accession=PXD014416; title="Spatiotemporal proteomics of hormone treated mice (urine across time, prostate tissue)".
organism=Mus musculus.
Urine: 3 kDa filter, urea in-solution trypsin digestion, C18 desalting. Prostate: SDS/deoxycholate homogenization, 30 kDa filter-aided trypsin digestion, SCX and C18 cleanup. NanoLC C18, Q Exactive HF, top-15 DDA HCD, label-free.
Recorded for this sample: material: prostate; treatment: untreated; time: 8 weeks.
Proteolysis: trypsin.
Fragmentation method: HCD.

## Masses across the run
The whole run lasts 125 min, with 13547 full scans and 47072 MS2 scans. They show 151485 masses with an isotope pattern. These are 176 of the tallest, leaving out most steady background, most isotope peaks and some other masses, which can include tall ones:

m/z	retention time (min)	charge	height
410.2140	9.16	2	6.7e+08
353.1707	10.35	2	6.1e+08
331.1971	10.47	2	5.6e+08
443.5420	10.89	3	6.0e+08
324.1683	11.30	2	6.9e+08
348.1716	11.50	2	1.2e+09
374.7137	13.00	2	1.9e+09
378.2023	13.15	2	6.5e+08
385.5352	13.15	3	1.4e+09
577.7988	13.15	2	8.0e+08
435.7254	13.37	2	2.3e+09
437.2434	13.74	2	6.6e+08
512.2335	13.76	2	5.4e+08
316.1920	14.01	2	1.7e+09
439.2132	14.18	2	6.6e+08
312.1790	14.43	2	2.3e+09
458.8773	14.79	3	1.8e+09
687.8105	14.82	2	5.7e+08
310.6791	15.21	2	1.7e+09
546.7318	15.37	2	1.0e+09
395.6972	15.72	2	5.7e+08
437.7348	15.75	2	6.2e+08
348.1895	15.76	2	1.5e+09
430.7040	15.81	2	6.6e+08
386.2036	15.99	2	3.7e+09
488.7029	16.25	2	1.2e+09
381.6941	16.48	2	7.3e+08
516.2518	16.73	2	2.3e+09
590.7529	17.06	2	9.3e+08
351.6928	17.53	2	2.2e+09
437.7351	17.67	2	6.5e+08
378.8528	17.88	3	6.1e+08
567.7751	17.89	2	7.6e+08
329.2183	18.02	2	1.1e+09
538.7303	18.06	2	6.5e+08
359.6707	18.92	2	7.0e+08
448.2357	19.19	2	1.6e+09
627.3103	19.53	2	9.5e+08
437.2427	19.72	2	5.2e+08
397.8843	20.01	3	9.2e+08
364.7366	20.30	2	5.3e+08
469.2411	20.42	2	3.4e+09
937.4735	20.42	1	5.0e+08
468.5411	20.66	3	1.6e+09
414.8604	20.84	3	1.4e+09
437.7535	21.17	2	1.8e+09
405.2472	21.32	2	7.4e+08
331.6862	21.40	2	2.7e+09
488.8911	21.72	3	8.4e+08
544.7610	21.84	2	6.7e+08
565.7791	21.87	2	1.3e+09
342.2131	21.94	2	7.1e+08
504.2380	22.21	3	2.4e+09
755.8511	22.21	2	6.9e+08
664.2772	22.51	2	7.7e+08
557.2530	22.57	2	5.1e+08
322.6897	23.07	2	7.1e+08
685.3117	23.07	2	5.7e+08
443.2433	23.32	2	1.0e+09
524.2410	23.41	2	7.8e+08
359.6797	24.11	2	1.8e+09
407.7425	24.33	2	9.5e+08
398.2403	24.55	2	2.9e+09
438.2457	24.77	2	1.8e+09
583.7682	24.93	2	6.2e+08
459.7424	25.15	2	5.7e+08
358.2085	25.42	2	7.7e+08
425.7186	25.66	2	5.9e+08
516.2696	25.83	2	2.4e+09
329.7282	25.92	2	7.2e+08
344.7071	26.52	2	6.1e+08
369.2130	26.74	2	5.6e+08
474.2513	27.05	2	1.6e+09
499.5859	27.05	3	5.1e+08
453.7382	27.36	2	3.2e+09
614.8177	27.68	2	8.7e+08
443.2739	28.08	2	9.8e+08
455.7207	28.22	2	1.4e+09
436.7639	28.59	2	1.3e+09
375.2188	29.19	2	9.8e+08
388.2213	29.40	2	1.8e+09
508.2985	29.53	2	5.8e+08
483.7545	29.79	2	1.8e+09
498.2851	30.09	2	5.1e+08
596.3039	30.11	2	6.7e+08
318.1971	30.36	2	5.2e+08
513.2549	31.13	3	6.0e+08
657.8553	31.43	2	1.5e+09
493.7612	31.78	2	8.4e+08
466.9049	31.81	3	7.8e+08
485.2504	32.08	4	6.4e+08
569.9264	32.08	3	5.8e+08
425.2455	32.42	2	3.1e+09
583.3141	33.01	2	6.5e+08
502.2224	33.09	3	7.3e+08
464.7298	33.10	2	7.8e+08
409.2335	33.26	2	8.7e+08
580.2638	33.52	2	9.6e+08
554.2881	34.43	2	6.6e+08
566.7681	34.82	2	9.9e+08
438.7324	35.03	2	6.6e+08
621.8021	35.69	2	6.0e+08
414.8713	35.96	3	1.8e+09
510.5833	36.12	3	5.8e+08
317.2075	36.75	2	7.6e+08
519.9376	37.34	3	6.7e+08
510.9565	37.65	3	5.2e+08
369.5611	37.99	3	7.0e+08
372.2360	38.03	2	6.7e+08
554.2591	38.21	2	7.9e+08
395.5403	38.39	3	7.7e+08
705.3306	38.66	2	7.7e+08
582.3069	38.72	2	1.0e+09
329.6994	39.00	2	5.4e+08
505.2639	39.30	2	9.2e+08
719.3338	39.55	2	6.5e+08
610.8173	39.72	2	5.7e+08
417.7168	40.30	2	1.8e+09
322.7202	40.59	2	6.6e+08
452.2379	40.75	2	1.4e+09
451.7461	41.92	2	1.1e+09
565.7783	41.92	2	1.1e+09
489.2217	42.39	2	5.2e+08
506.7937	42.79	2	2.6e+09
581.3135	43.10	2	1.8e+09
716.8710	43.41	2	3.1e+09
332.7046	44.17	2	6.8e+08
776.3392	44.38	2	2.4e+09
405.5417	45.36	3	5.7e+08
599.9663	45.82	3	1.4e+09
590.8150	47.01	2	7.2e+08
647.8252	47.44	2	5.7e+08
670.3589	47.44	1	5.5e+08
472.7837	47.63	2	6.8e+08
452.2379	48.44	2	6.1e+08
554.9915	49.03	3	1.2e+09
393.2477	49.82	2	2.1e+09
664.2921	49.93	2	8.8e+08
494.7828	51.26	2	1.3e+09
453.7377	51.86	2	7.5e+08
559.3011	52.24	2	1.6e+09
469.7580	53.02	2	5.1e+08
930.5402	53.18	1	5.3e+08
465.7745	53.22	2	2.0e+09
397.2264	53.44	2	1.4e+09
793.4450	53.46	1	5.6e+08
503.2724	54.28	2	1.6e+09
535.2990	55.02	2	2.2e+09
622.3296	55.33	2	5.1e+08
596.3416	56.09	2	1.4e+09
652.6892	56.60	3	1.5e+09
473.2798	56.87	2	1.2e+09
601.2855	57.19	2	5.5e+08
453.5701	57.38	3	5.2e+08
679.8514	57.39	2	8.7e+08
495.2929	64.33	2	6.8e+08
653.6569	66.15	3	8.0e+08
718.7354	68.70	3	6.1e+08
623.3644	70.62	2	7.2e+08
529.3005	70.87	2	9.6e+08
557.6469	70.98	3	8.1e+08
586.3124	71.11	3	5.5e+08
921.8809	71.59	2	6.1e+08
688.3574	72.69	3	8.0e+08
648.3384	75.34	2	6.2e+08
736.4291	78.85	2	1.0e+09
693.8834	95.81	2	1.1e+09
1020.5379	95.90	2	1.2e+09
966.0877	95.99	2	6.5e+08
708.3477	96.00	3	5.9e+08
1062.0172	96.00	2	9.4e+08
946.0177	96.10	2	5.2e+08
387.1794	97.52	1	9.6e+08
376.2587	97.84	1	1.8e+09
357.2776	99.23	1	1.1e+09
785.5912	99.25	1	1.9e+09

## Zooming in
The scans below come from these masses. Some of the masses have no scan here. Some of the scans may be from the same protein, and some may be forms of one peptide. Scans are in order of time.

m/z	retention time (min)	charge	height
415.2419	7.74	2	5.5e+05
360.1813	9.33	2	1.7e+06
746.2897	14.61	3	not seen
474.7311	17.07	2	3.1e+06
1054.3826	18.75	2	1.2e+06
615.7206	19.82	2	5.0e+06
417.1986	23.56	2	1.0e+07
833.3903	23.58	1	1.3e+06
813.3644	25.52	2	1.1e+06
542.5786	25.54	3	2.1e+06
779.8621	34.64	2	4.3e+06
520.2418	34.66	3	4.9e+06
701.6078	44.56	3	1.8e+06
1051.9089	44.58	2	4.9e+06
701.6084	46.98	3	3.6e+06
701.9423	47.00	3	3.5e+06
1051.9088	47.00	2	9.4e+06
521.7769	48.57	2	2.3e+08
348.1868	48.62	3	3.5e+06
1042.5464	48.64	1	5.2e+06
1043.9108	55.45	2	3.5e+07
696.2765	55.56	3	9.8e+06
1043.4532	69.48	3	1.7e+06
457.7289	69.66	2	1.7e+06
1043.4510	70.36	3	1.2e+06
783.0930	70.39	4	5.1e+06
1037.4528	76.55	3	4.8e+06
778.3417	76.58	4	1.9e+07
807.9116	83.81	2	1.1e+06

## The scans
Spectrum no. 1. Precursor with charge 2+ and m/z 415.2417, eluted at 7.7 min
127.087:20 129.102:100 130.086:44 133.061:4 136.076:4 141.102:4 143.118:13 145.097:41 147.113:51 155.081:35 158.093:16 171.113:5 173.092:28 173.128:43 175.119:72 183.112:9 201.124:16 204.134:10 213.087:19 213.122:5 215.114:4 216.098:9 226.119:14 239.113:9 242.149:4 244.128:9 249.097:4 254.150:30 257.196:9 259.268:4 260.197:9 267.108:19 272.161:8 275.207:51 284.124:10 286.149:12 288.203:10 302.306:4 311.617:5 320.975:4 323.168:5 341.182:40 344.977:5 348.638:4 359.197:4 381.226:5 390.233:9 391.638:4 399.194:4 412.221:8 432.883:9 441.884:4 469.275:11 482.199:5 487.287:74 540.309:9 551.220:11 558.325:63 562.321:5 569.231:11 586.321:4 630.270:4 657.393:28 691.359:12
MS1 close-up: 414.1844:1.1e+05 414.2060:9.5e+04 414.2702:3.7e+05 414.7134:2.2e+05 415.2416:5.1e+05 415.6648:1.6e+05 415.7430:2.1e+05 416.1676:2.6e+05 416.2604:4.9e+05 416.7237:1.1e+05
Suggested sequence: ATVAPDKK
Confidence in the match: 0.99
Peak assignments: 129.102: y1-18, 130.086: y1-17, 143.118: VA-28 internal, 145.097: a2, 147.113: y1, 155.081: b2-18, 171.113: VA internal, 173.092: b2, 173.128: TV-28 internal, 183.112: TV-18 internal, 201.124: TV internal, 213.087: PD internal, 244.128: DK internal, 254.150: b3-18, 257.196: y2-18, 272.161: b3, 275.207: y2, 284.124: APD internal, 341.182: PDK internal, 390.233: y3, 412.221: APDK internal, 469.275: y4-18, 487.287: y4, 540.309: y5-18, 558.325: y5, 657.393: y6

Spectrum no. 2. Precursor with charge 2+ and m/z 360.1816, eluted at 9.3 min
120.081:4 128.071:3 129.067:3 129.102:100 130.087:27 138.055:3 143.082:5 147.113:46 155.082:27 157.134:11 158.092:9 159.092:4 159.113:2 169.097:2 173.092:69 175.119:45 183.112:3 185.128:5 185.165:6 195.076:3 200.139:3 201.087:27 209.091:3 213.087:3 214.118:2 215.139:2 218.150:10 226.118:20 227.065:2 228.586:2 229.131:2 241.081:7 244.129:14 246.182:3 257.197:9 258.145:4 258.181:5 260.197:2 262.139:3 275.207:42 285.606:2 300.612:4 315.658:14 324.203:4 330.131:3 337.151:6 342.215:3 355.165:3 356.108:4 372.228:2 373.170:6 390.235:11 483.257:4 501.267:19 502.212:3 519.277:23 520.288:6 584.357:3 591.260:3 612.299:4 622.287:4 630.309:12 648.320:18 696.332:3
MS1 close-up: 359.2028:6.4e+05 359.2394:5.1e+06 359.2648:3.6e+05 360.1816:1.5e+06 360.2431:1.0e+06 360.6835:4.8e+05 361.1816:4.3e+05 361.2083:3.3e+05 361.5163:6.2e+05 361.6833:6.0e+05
Suggested sequence: AEEATAK
Confidence in the match: 0.50
Also possible: EAEATAK, probability 0.25; something unlisted, probability 0.25
The order of two neighbouring residues is in doubt.
Peak assignments (best match): 129.102: y1-18, 130.087: y1-17, 147.113: y1, 173.092: a2, 200.139: y2-18, 201.087: b2, 218.150: y2, 226.118: ATA-18 internal, 244.129: ATA internal, 315.658: y6-18^2, 330.131: b3, 372.228: y4-18, 373.170: EATA internal, 390.235: y4, 501.267: y5-18, 502.212: b5, 519.277: y5, 630.309: y6-18, 648.320: y6

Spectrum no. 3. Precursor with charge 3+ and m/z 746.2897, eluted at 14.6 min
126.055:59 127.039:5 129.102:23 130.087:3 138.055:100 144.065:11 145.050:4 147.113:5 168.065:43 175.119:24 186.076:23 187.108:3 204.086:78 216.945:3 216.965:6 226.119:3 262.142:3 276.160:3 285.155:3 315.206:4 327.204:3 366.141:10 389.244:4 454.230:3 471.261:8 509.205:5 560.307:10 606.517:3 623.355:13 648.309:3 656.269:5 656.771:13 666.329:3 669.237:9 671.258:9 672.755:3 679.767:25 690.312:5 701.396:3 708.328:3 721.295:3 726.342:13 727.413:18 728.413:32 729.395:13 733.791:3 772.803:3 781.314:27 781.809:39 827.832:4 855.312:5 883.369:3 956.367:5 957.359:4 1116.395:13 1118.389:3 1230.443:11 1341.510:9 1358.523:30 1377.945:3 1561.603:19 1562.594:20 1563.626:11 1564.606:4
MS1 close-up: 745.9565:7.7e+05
Suggested sequence: KNC(cam)TWC(cam)SC(cam)DK plus an N-glycan near 876 Da; its composition is open, taking the precursor as the M+2 isotope peak
Confidence in the match: 0.90
Peak assignments: 129.102: y1-18, 130.087: y1-17, 138.055: ox HexNAc fragment, 144.065: ox HexNAc fragment, 147.113: y1, 168.065: ox HexNAc-2H2O, 186.076: ox HexNAc-H2O, 204.086: ox HexNAc, 226.119: b2-17, 262.142: y2, 366.141: ox HexHexNAc, 509.205: y4, 669.237: y5, 679.767: Y0^2, 690.312: b5, 781.314: Y1^2, 781.809: Y1^2 13C, 855.312: y6, 956.367: y7, 1116.395: y8, 1230.443: y9, 1358.523: Y0, 1561.603: Y1, 1562.594: Y1 13C

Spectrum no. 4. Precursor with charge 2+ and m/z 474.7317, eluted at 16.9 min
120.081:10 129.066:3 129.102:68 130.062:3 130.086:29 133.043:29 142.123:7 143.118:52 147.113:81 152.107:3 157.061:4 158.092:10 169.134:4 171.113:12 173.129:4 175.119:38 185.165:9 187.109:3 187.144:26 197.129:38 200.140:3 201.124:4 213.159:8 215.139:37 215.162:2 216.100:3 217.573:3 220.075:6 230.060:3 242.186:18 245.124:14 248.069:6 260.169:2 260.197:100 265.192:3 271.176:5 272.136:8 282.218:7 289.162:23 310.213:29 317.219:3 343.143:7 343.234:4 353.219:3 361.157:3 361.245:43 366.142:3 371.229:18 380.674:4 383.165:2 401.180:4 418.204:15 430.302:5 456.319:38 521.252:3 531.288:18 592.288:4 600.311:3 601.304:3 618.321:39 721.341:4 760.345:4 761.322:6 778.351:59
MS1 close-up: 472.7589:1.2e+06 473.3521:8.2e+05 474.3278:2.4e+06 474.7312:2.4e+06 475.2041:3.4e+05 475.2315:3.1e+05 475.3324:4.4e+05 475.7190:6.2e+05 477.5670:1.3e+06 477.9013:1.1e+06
Suggested sequence: AVC(cam)SIENR
Confidence in the match: 0.99
Peak assignments: 133.043: C(cam) immonium, 143.118: a2, 158.092: y1-17, 171.113: b2, 175.119: y1, 272.136: y2-17, 289.162: y2, 343.143: C(cam)SI-18 internal, 361.157: C(cam)SI internal, 380.674: y6-18^2, 401.180: y3-17, 418.204: y3, 531.288: y4, 600.311: y5-18, 618.321: y5, 760.345: y6-18, 761.322: y6-17, 778.351: y6

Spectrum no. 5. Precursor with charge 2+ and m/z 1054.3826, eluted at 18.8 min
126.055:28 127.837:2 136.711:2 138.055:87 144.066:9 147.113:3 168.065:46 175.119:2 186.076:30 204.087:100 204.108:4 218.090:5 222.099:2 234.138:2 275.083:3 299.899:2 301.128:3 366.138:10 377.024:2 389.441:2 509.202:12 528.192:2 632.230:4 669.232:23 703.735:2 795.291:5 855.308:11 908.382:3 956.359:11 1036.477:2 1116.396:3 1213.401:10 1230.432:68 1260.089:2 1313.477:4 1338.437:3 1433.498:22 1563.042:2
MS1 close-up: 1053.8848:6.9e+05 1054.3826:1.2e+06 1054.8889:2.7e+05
Suggested sequence: no reliable match

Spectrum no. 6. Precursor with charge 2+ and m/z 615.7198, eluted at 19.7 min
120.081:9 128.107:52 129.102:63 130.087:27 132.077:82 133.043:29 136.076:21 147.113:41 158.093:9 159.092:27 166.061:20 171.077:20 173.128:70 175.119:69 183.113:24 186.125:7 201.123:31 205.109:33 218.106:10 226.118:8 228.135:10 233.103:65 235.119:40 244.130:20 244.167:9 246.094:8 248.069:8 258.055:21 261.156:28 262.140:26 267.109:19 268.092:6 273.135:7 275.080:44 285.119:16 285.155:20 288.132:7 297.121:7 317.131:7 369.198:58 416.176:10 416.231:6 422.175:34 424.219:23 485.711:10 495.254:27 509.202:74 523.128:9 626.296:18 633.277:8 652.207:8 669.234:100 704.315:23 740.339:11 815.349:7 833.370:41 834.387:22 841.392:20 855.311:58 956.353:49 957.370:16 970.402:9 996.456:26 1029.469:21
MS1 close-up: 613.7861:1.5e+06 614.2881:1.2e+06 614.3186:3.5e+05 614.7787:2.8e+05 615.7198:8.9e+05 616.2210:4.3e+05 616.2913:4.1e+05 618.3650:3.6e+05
Suggested sequence: NC(cam)TWC(cam)SC(cam)DK
Confidence in the match: 0.99
Peak assignments: 129.102: y1-18, 130.087: y1-17, 133.043: C(cam) immonium, 147.113: y1, 159.092: W immonium, 244.130: y2-18, 258.055: b2-17, 262.140: y2, 275.080: b2, 422.175: y3, 509.202: y4, 523.128: C(cam)SC(cam)D internal, 652.207: y5-17, 669.234: y5, 855.311: y6, 956.353: y7

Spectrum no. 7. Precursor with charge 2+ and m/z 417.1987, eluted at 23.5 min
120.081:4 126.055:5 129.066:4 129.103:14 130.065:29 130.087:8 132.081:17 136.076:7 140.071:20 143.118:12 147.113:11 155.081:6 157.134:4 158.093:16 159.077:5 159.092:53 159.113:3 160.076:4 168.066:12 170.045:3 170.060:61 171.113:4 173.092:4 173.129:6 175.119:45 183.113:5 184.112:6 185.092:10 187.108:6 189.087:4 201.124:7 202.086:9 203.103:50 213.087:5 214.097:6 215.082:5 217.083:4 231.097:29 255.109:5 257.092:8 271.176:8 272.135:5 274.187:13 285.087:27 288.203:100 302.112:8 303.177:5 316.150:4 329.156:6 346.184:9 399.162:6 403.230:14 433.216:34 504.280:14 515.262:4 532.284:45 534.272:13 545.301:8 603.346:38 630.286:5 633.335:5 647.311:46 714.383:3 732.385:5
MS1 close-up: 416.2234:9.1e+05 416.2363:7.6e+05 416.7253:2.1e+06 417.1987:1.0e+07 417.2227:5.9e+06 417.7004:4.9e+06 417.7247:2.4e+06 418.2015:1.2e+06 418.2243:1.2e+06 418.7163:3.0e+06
Suggested sequence: WDVSGNR
Confidence in the match: 0.99
Peak assignments: 158.093: y1-17, 159.092: W immonium, 175.119: y1, 272.135: y2-17, 302.112: b2, 329.156: y3-17, 346.184: y3, 433.216: y4, 515.262: y5-17, 532.284: y5, 630.286: y6-17, 647.311: y6
Likely interfering peptide: TEVTDLR, 2+, precursor 417.22. Ions: 231.097: b2, 288.203: y2, 403.230: y3, 504.280: y4, 603.346: y5, 732.385: y6

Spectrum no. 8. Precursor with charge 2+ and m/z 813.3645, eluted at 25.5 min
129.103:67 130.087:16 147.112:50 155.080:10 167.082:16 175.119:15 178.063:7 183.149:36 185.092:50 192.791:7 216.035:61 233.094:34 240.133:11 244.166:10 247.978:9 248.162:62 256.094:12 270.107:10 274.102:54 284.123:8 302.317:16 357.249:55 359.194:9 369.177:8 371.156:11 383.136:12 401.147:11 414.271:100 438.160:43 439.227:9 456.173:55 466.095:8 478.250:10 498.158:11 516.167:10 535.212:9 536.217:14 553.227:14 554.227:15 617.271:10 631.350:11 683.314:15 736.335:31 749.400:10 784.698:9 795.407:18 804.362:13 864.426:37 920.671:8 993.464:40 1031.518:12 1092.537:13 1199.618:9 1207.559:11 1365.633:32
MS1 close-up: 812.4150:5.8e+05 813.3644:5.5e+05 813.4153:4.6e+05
Suggested sequence: EMGTDVEKEETETK
Confidence in the match: 0.99
Peak assignments: 129.103: y1-18, 130.087: y1-17, 147.112: y1, 233.094: a2, 248.162: y2, 256.094: GTD-18 internal, 274.102: GTD internal, 359.194: y3-18, 401.147: b4-18, 478.250: y4, 516.167: b5-18, 683.314: y12^2, 736.335: y6, 804.362: prec-18^2, 864.426: y7, 993.464: y8, 1092.537: y9, 1207.559: y10, 1365.633: y12

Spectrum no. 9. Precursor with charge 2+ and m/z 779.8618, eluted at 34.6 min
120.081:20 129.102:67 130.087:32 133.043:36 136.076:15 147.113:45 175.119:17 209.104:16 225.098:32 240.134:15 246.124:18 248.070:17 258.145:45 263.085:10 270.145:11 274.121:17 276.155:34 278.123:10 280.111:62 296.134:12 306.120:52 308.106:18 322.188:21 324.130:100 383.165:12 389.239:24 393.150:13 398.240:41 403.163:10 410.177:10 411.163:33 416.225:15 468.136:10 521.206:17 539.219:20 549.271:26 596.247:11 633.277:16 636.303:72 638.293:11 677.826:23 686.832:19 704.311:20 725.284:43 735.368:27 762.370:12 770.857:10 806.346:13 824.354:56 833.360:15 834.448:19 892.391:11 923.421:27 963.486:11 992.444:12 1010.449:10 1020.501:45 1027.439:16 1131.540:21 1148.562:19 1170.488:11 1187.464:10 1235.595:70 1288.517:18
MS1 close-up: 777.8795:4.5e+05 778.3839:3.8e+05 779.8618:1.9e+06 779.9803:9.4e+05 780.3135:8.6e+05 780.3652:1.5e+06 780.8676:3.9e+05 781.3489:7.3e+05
Suggested sequence: DAHSQGEVVSC(cam)LEK
Confidence in the match: 0.99
Peak assignments: 129.102: y1-18, 130.087: y1-17, 133.043: C(cam) immonium, 147.113: y1, 209.104: AH internal, 225.098: HS internal, 248.070: SC(cam) internal, 258.145: y2-18, 274.121: C(cam)L internal, 276.155: y2, 296.134: a3, 306.120: b3-18, 324.130: b3, 383.165: a4, 389.239: y3, 393.150: b4-18, 403.163: C(cam)LE internal, 410.177: HSQG internal, 411.163: b4, 521.206: b5-18, 539.219: b5, 549.271: y4, 596.247: b6, 633.277: b12-18^2, 636.303: y5, 677.826: y12-18^2, 686.832: y12^2, 725.284: b7, 735.368: y6, 770.857: prec-18^2, 806.346: b8-18, 824.354: b8, 834.448: y7, 923.421: b9, 963.486: y8, 992.444: b10-18, 1010.449: b10, 1020.501: y9, 1131.540: y10-17, 1148.562: y10, 1170.488: b11, 1235.595: y11

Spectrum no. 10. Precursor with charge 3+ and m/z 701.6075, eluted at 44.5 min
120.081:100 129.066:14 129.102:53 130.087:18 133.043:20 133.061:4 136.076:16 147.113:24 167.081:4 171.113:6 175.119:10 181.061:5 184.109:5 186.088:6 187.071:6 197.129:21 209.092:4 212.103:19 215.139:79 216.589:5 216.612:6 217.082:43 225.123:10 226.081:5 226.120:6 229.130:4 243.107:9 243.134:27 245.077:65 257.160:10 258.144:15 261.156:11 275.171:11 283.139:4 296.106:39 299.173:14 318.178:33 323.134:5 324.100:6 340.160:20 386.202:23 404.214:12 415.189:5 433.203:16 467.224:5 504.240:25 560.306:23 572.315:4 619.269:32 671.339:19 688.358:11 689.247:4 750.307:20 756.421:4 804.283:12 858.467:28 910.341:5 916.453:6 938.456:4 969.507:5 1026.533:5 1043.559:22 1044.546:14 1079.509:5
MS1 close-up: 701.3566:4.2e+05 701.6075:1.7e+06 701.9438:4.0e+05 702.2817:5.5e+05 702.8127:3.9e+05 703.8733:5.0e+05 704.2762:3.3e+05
Suggested sequence: EIFPNQM(ox)SDDC(cam)MDADGNK
Confidence in the match: 0.99
Peak assignments: 120.081: F immonium, 129.102: y1-18, 130.087: y1-17, 133.043: C(cam) immonium, 147.113: y1, 215.139: a2, 225.123: b2-18, 243.134: b2, 261.156: y2, 318.178: y3, 340.160: PNQ internal, 415.189: y4-18, 433.203: y4, 504.240: y5, 619.269: y6, 750.307: y7, 910.341: y8
Likely interfering peptide: DELGQGLQGVEQK, 2+, precursor 700.85. Ions: 245.077: b2, 275.171: y2, 404.214: y3, 560.306: y5, 688.358: y6, 858.467: y8

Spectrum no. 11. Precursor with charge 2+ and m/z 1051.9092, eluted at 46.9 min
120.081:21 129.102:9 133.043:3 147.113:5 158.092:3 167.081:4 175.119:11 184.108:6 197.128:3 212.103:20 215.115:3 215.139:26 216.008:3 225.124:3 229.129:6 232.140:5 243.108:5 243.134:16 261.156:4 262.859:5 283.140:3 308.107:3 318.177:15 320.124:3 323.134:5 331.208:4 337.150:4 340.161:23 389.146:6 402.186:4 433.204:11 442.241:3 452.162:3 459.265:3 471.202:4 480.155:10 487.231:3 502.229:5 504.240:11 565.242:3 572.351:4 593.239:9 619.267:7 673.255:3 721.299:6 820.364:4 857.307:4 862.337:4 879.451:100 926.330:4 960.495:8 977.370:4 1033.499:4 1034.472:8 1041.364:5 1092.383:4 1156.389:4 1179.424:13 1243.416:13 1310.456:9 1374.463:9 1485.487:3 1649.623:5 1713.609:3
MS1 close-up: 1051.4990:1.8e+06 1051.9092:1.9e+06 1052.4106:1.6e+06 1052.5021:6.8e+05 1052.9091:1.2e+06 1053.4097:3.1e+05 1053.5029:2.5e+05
The same neutral mass as scan 10, at another charge, but 2 min later. A modification may sit on another residue here, which would move the fragments between the two sites. The peaks in common include scan 10's b2, y1, y2, y3, y4, y5 and y6.
Suggested sequence: EIFPNQMSDDC(cam)M(ox)DADGNK
Confidence in the match: 0.99
Peak assignments: 120.081: F immonium, 129.102: y1-18, 133.043: C(cam) immonium, 147.113: y1, 215.139: a2, 225.124: b2-18, 243.134: b2, 261.156: y2, 318.177: y3, 340.161: PNQ internal, 433.204: y4, 471.202: PNQM internal, 487.231: FPNQ internal, 504.240: y5, 619.267: y6, 857.307: y15^2, 862.337: y8-64, 926.330: y8, 1041.364: y9, 1092.383: y10-64, 1156.389: y10, 1179.424: y11-64, 1243.416: y11, 1310.456: y12-64, 1374.463: y12, 1485.487: y13-17, 1649.623: y15-64, 1713.609: y15

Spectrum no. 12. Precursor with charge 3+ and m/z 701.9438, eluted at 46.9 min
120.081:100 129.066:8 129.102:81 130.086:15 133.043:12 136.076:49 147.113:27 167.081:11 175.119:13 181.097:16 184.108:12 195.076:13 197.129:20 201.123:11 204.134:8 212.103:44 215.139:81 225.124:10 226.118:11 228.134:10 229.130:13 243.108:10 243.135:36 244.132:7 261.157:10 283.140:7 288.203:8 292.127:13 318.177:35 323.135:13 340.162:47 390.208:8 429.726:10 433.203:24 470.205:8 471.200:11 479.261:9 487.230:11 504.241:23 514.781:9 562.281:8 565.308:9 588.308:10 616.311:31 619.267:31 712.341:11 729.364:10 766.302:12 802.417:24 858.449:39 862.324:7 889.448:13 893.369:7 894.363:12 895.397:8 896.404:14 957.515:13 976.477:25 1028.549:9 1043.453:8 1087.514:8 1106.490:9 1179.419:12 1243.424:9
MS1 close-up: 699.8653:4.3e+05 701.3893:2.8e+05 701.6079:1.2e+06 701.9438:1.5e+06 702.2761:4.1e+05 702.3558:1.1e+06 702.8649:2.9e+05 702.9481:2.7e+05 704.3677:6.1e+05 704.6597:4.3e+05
Suggested sequence: EIFPNQMSDDC(cam)M(ox)DADGNK picked at isotope +1
Confidence in the match: 0.98
Peak assignments: 120.081: F immonium, 129.102: y1-18, 130.086: y1-17, 133.043: C(cam) immonium, 147.113: y1, 215.139: a2, 225.124: b2-18, 243.135: b2, 244.132: y2-17, 261.157: y2, 318.177: y3, 340.162: PNQ internal, 390.208: b3, 433.203: y4, 471.200: PNQM internal, 487.230: FPNQ internal, 504.241: y5, 619.267: y6, 712.341: b6-17, 729.364: b6, 766.302: y7, 1179.419: y11-64, 1243.424: y11

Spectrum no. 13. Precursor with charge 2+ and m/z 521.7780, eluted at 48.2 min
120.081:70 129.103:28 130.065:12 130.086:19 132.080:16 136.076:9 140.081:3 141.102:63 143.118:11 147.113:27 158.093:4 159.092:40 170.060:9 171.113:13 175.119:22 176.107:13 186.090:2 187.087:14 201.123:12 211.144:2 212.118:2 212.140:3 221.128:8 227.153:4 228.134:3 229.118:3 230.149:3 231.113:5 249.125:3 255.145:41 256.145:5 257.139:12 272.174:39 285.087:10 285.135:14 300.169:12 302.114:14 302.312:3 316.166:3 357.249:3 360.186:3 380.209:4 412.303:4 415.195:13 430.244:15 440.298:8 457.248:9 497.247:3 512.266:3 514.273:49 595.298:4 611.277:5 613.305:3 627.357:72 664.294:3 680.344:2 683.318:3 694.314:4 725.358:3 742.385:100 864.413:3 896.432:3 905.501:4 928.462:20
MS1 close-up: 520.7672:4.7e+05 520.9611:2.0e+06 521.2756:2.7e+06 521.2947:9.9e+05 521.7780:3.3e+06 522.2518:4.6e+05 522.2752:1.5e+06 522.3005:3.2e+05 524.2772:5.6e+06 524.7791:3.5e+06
Suggested sequence: LWDIGGQPR picked at isotope +1
Confidence in the match: 0.90
Also possible: HFLNTPWK, probability 0.05
Different peptides fit this precursor.
Peak assignments (best match): 143.118: IG-28 internal, 158.093: y1-17, 159.092: W immonium, 171.113: IG internal, 175.119: y1, 201.123: DI-28 internal, 228.134: IGG internal, 229.118: DI internal, 249.125: y5-17^2, 255.145: y2-17, 272.174: y2, 300.169: b2, 302.114: WD internal, 415.195: b3, 457.248: y4, 497.247: y5-17, 512.266: prec-18^2, 514.273: y5, 627.357: y6, 725.358: y7-17, 742.385: y7, 928.462: y8

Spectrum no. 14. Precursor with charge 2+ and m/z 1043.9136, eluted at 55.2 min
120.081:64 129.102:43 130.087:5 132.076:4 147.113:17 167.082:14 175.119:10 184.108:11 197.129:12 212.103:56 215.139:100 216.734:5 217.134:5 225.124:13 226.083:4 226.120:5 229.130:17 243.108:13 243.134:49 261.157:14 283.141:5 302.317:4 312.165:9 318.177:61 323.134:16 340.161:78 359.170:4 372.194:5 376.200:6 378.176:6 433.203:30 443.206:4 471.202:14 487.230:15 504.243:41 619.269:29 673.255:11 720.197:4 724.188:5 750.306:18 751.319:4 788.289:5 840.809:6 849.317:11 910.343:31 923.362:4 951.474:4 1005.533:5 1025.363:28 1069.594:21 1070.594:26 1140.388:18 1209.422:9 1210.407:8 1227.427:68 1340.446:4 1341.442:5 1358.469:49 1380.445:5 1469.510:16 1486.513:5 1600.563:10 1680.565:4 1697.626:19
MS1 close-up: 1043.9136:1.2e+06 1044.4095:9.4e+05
Relative to scan 10, this peptide measures about 15.99 Da lighter. The peaks in common include scan 10's y1, y2, y3, y4, y5, y6, y7 and y8.
Suggested sequence: EIFPNQMSDDC(cam)MDADGNK
Confidence in the match: 0.99
Peak assignments: 120.081: F immonium, 129.102: y1-18, 130.087: y1-17, 147.113: y1, 184.108: PN-28 internal, 212.103: PN internal, 215.139: a2, 225.124: b2-18, 243.108: NQ internal, 243.134: b2, 261.157: y2, 318.177: y3, 340.161: PNQ internal, 359.170: FPN internal, 372.194: b3-18, 433.203: y4, 471.202: PNQM internal, 487.230: FPNQ internal, 504.243: y5, 619.269: y6, 750.306: y7, 840.809: y15-17^2, 849.317: y15^2, 910.343: y8, 1025.363: y9, 1140.388: y10, 1209.422: y11-18, 1210.407: y11-17, 1227.427: y11, 1340.446: y12-18, 1341.442: y12-17, 1358.469: y12, 1469.510: y13-17, 1486.513: y13, 1600.563: y14, 1680.565: y15-17, 1697.626: y15

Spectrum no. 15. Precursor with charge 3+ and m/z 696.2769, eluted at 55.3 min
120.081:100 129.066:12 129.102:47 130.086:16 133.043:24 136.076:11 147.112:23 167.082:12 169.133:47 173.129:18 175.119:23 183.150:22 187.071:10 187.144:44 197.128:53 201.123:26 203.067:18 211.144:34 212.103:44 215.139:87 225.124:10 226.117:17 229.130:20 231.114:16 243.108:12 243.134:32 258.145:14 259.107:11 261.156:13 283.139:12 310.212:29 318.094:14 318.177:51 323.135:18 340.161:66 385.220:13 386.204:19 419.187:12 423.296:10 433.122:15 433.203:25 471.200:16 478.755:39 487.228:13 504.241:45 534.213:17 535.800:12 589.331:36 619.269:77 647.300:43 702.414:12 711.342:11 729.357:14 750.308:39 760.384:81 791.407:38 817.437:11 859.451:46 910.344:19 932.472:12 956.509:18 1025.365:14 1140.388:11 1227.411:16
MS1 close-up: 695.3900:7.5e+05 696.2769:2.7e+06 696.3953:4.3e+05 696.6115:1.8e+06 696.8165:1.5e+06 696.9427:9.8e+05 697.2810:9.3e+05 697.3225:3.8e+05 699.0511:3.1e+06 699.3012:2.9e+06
The same neutral mass as scan 14, at another charge and at about the same time. Shared peaks include that scan's y4, y5, y6, y7, y8, y9, y10 and y11.
Suggested sequence: EIFPNQMSDDC(cam)MDADGNK
Confidence in the match: 0.99
Peak assignments: 120.081: F immonium, 129.102: y1-18, 130.086: y1-17, 133.043: C(cam) immonium, 147.112: y1, 215.139: a2, 225.124: b2-18, 243.134: b2, 261.156: y2, 318.094: SDD internal, 318.177: y3, 340.161: PNQ internal, 433.203: y4, 471.200: PNQM internal, 487.228: FPNQ internal, 504.241: y5, 619.269: y6, 711.342: b6-18, 729.357: b6, 750.308: y7, 910.344: y8, 1025.365: y9, 1140.388: y10, 1227.411: y11

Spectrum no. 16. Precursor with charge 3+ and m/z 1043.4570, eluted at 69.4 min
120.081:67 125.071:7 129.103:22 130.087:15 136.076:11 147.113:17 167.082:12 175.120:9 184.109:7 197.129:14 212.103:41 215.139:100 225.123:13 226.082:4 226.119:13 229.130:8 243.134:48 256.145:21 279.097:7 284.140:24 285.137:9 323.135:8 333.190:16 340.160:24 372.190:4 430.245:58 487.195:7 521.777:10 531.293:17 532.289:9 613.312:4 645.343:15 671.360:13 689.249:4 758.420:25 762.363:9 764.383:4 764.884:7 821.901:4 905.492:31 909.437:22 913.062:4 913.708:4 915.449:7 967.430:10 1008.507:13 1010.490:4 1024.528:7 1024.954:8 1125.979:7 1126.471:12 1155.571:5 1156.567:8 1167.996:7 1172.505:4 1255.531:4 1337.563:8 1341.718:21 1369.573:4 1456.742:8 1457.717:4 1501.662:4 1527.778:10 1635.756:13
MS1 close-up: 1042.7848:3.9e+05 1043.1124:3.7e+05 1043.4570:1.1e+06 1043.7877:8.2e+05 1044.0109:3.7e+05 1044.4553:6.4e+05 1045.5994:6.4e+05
Suggested sequence: EIFP(ox)NQMSDDC(cam)MDADGNKHFLNTPWK picked at isotope +2
Confidence in the match: 0.50
Also possible: EIFPNQM(ox)SDDC(cam)MDADGNKHFLNTPWK picked at isotope +2, probability 0.40; EIFPN(deam)QM(ox)SDDC(cam)MDADGNKHFLNTPWK picked at isotope +1, probability 0.05
Peak assignments (best match): 120.081: F immonium, 129.103: y1-18, 130.087: y1-17, 147.113: y1, 215.139: a2, 225.123: b2-18, 243.134: b2, 256.145: PW-28 internal, 284.140: PW internal, 333.190: y2, 372.190: b3-18, 430.245: y3, 487.195: P(ox)NQM internal, 521.777: y8^2, 531.293: y4, 645.343: y5, 671.360: y11^2, 758.420: y6, 764.383: y13^2, 764.884: y13^2 13C, 821.901: y14^2, 905.492: y7, 967.430: y16^2, 1024.528: y8-18, 1024.954: y17^2, 1125.979: y19^2, 1126.471: y19^2 13C, 1255.531: y21^2, 1341.718: y11, 1456.742: y12, 1527.778: y13

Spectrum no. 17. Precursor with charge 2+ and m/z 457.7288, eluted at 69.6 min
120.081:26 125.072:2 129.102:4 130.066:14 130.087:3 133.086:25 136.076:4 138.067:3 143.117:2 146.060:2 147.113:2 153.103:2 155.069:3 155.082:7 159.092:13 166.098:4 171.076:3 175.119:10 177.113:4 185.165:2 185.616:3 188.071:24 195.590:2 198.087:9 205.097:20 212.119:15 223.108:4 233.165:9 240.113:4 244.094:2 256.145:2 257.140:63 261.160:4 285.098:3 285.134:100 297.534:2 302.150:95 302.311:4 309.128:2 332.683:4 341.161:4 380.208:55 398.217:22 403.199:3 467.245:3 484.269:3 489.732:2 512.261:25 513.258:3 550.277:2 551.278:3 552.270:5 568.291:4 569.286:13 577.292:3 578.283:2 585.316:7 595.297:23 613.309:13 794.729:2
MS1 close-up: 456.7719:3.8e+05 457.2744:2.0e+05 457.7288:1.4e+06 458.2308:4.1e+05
Suggested sequence: HFLNTPW
Confidence in the match: 0.95
Peak assignments: 120.081: F immonium, 159.092: W immonium, 205.097: y1, 233.165: FL-28 internal, 257.140: a2, 261.160: FL internal, 285.134: b2, 302.150: y2, 380.208: b3-18, 398.217: b3, 403.199: y3, 484.269: a4, 512.261: b4, 585.316: a5, 595.297: b5-18, 613.309: b5

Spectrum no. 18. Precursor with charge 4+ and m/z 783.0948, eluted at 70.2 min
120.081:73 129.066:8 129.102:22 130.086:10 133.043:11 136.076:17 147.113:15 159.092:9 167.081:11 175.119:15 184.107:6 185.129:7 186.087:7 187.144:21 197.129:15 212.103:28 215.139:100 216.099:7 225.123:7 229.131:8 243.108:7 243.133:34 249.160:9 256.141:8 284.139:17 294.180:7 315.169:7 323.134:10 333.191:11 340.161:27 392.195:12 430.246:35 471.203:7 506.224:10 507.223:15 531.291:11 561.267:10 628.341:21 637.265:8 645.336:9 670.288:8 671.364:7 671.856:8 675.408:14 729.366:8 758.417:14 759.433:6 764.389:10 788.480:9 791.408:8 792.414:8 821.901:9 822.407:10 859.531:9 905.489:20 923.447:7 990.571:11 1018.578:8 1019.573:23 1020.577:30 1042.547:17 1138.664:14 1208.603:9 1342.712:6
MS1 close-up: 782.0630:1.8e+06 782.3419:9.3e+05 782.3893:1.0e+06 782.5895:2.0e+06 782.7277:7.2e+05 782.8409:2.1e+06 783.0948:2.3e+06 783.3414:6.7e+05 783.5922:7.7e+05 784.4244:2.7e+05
Suggested sequence: EIFPNQM(ox)SDDC(cam)MDADGNKHFLNTPWK picked at isotope +3
Confidence in the match: 0.45
Also possible: EIFPNQMSDDC(cam)M(ox)DADGNKHFLNTPWK picked at isotope +3, probability 0.45; EIFP(ox)NQMSDDC(cam)MDADGNKHFLNTPWK picked at isotope +3, probability 0.05
Same sequence; the site is what is uncertain.
Peak assignments (best match): 120.081: F immonium, 129.102: y1-18, 130.086: y1-17, 133.043: C(cam) immonium, 147.113: y1, 159.092: W immonium, 184.107: PN-28 internal, 212.103: PN internal, 215.139: a2, 216.099: NT internal, 225.123: b2-18, 243.108: NQ internal, 243.133: b2, 284.139: PW internal, 333.191: y2, 340.161: PNQ internal, 430.246: y3, 531.291: y4, 645.336: y5, 671.364: y11^2, 758.417: y6, 764.389: y13^2, 821.901: y14^2, 822.407: y14^2 13C, 905.489: y7, 1042.547: y8

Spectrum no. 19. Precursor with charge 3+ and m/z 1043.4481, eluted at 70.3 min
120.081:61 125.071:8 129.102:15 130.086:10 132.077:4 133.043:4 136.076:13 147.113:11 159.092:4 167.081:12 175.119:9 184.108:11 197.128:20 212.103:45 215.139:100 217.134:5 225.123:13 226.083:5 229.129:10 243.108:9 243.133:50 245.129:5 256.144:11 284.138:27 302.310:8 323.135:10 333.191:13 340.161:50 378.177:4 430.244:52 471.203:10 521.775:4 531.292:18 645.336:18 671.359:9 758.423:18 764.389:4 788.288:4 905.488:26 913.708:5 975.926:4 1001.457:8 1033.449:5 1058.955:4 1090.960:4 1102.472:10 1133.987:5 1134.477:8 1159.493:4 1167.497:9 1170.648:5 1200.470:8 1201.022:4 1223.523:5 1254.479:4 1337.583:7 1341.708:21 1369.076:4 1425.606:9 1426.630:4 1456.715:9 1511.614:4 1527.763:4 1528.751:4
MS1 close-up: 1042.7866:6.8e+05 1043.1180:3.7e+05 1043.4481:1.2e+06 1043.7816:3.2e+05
Suggested sequence: EIFPNQMSDDC(cam)M(ox)DADGNKHFLNTPWK picked at isotope +2
Confidence in the match: 0.50
Also possible: EIFPNQM(ox)SDDC(cam)MDADGNKHFLNTPWK picked at isotope +2, probability 0.20; EIFPN(deam)QMSDDC(cam)M(ox)DADGNKHFLNTPWK picked at isotope +1, probability 0.20
Peak assignments (best match): 120.081: F immonium, 129.102: y1-18, 130.086: y1-17, 133.043: C(cam) immonium, 147.113: y1, 159.092: W immonium, 184.108: PN-28 internal, 212.103: PN internal, 215.139: a2, 217.134: FP-28 internal, 225.123: b2-18, 243.108: NQ internal, 243.133: b2, 245.129: FP internal, 256.144: PW-28 internal, 284.138: PW internal, 333.191: y2, 340.161: PNQ internal, 430.244: y3, 471.203: PNQM internal, 521.775: y8^2, 531.292: y4, 645.336: y5, 671.359: y11^2, 758.423: y6, 764.389: y13^2, 905.488: y7, 1133.987: y19^2, 1159.493: b10-18, 1170.648: y9, 1341.708: y11, 1369.076: y23^2, 1456.715: y12, 1527.763: y13

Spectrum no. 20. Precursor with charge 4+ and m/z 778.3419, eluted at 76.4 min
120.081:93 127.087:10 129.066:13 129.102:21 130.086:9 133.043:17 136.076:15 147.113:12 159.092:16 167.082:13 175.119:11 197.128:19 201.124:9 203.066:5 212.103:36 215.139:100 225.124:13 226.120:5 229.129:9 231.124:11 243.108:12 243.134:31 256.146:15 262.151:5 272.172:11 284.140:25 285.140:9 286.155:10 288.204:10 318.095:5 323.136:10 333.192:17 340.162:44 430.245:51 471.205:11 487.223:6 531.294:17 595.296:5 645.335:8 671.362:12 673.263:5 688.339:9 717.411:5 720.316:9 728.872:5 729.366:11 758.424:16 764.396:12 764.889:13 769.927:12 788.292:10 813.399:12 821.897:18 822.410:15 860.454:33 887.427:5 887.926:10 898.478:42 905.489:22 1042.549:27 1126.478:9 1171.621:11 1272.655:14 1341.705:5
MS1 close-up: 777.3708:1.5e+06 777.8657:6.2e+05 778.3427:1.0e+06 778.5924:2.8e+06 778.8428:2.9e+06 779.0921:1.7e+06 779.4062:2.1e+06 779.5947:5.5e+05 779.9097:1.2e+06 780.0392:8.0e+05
Against scan 14, the neutral mass is about 1023.53 Da heavier. Shared peaks include scan 14's b2 and y1. Shifted by that mass: that scan's y3 to 1341.705 (y11 here).
Suggested sequence: EIFPNQMSDDC(cam)MDADGNKHFLNTPWK
Confidence in the match: 0.99
Peak assignments: 120.081: F immonium, 129.102: y1-18, 130.086: y1-17, 133.043: C(cam) immonium, 147.113: y1, 159.092: W immonium, 203.066: SD internal, 212.103: PN internal, 215.139: a2, 225.124: b2-18, 243.108: NQ internal, 243.134: b2, 256.146: PW-28 internal, 284.140: PW internal, 318.095: SDD internal, 333.192: y2, 340.162: PNQ internal, 430.245: y3, 471.205: PNQM internal, 531.294: y4, 645.335: y5, 671.362: y11^2, 673.263: PNQMSD internal, 728.872: y12^2, 729.366: b6, 758.424: y6, 764.396: y13^2, 813.399: y14-17^2, 821.897: y14^2, 887.427: y15^2, 887.926: y15^2 13C, 905.489: y7, 1042.549: y8, 1341.705: y11

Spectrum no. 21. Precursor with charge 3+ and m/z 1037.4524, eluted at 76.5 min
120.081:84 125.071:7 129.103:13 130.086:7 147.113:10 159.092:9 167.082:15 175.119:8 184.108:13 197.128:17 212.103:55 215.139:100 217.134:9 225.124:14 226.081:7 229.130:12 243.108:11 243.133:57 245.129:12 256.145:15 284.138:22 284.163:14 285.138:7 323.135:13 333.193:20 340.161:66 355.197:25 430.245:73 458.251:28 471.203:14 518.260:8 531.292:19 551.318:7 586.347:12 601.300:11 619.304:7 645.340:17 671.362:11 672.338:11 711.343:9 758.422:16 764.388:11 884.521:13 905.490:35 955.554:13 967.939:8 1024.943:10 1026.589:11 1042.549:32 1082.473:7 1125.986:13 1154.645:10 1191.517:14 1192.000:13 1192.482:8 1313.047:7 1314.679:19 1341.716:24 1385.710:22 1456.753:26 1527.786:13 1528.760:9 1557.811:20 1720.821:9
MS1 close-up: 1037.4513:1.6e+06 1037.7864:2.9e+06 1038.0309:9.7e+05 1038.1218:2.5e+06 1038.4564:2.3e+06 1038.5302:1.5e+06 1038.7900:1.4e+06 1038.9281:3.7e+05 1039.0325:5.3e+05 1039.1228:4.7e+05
The same neutral mass as scan 20, in a different charge state and at about the same time. Shared peaks include scan 20's y4, y5, y6, y7, y8, y11, y11^2 and y13^2.
Suggested sequence: EIFPNQMSDDC(cam)MDADGNKHFLNTPWK
Confidence in the match: 0.99
Peak assignments: 120.081: F immonium, 129.103: y1-18, 130.086: y1-17, 147.113: y1, 159.092: W immonium, 184.108: PN-28 internal, 212.103: PN internal, 215.139: a2, 217.134: FP-28 internal, 225.124: b2-18, 243.108: NQ internal, 243.133: b2, 245.129: FP internal, 256.145: PW-28 internal, 284.138: PW internal, 285.138: HF internal, 333.193: y2, 340.161: PNQ internal, 430.245: y3, 471.203: PNQM internal, 531.292: y4, 601.300: b5, 645.340: y5, 671.362: y11^2, 711.343: b6-18, 758.422: y6, 764.388: y13^2, 905.490: y7, 1024.943: y17^2, 1042.549: y8, 1082.473: y18^2, 1125.986: y19^2, 1191.517: y20^2, 1341.716: y11, 1456.753: y12, 1527.786: y13

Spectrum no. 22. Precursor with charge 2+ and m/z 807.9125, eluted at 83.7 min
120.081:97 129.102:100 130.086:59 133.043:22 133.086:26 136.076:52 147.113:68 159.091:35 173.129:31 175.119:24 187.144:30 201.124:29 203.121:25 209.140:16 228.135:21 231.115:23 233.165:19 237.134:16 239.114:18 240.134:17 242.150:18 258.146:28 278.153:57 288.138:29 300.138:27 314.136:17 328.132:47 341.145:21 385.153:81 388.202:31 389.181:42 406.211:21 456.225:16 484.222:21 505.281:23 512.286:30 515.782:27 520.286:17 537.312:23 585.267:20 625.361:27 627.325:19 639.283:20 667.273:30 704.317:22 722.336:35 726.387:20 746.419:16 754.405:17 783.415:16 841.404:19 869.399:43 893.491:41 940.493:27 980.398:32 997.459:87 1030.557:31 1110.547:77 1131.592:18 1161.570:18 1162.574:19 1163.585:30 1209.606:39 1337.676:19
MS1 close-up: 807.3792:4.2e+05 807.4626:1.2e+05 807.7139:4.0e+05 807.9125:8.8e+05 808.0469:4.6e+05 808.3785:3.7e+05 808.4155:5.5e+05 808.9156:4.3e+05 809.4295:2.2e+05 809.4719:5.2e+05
Suggested sequence: C(pyrocam)AIGVTHFQLVQMK
Confidence in the match: 0.70
Also possible: something unlisted, probability 0.30
Peak assignments: 120.081: F immonium, 129.102: y1-18, 130.086: y1-17, 147.113: y1, 173.129: VT-28 internal, 201.124: VT internal, 228.135: VQ internal, 239.114: TH internal, 240.134: GVT-18 internal, 242.150: QL internal, 258.146: GVT internal, 278.153: y2, 300.138: a3, 328.132: b3, 385.153: b4, 388.202: y3-18, 389.181: y3-17, 406.211: y3, 456.225: a5, 484.222: b5, 505.281: y4, 515.782: y8^2, 585.267: b6, 704.317: b7-18, 722.336: b7, 746.419: y6, 841.404: a8, 869.399: b8, 893.491: y7, 997.459: b9, 1030.557: y8, 1110.547: b10, 1131.592: y9, 1209.606: b11, 1337.676: b12

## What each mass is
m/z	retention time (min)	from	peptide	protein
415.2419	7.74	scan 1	ATVAPDKK	Eprs1
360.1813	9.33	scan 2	AEEATAK (only a guess)	-
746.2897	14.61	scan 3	KNC(cam)TWC(cam)SC(cam)DK carrying about 876 Da of N-glycan of unsettled composition, taking the precursor as the M+2 isotope peak	Msmb
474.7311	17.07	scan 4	AVC(cam)SIENR	Msmb
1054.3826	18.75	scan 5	unknown	-
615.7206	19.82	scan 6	NC(cam)TWC(cam)SC(cam)DK	Msmb
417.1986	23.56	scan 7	WDVSGNR	Eprs1
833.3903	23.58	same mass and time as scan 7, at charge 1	WDVSGNR	Eprs1
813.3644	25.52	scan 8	EMGTDVEKEETETK	Akap12
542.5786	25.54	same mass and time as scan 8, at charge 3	EMGTDVEKEETETK	Akap12
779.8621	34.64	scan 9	DAHSQGEVVSC(cam)LEK	Glg1
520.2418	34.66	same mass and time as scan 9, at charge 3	DAHSQGEVVSC(cam)LEK	Glg1
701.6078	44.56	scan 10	EIFPNQM(ox)SDDC(cam)MDADGNK	Msmb
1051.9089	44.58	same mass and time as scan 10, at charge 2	EIFPNQM(ox)SDDC(cam)MDADGNK	Msmb
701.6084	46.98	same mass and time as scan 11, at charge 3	EIFPNQMSDDC(cam)M(ox)DADGNK	Msmb
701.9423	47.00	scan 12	EIFPNQMSDDC(cam)M(ox)DADGNK picked at isotope +1	Msmb
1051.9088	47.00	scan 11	EIFPNQMSDDC(cam)M(ox)DADGNK	Msmb
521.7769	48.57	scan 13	LWDIGGQPR picked at isotope +1	-
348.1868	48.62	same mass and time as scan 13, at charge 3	LWDIGGQPR picked at isotope +1	-
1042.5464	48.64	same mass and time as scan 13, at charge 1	LWDIGGQPR picked at isotope +1	-
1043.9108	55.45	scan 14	EIFPNQMSDDC(cam)MDADGNK	Msmb
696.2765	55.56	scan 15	EIFPNQMSDDC(cam)MDADGNK	Msmb
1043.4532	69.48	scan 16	EIFP(ox)NQMSDDC(cam)MDADGNKHFLNTPWK picked at isotope +2 (modification uncertain)	Msmb
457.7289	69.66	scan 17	HFLNTPW	Msmb
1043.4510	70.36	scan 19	EIFPNQMSDDC(cam)M(ox)DADGNKHFLNTPWK picked at isotope +2 (modification uncertain)	Msmb
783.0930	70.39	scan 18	EIFPNQM(ox)SDDC(cam)MDADGNKHFLNTPWK picked at isotope +3 (site uncertain)	Msmb
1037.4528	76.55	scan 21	EIFPNQMSDDC(cam)MDADGNKHFLNTPWK	Msmb
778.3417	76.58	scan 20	EIFPNQMSDDC(cam)MDADGNKHFLNTPWK	Msmb
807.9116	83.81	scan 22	C(pyrocam)AIGVTHFQLVQMK (uncertain)	Glg1, if the peptide is right

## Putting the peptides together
- Scans 1 and 7: 2 peptides of Bifunctional glutamate/proline--tRNA ligase (Eprs1, Q8CGC7). These scans cover residues 167-181 of its 1512 residues.
- Scans 3, 4, 6, 10, 11, 12, 14, 15, 16, 17, 18, 19, 20 and 21: 6 peptides of Beta-microseminoprotein (Msmb, O08540). These scans cover residues 20-63 of its 113 residues.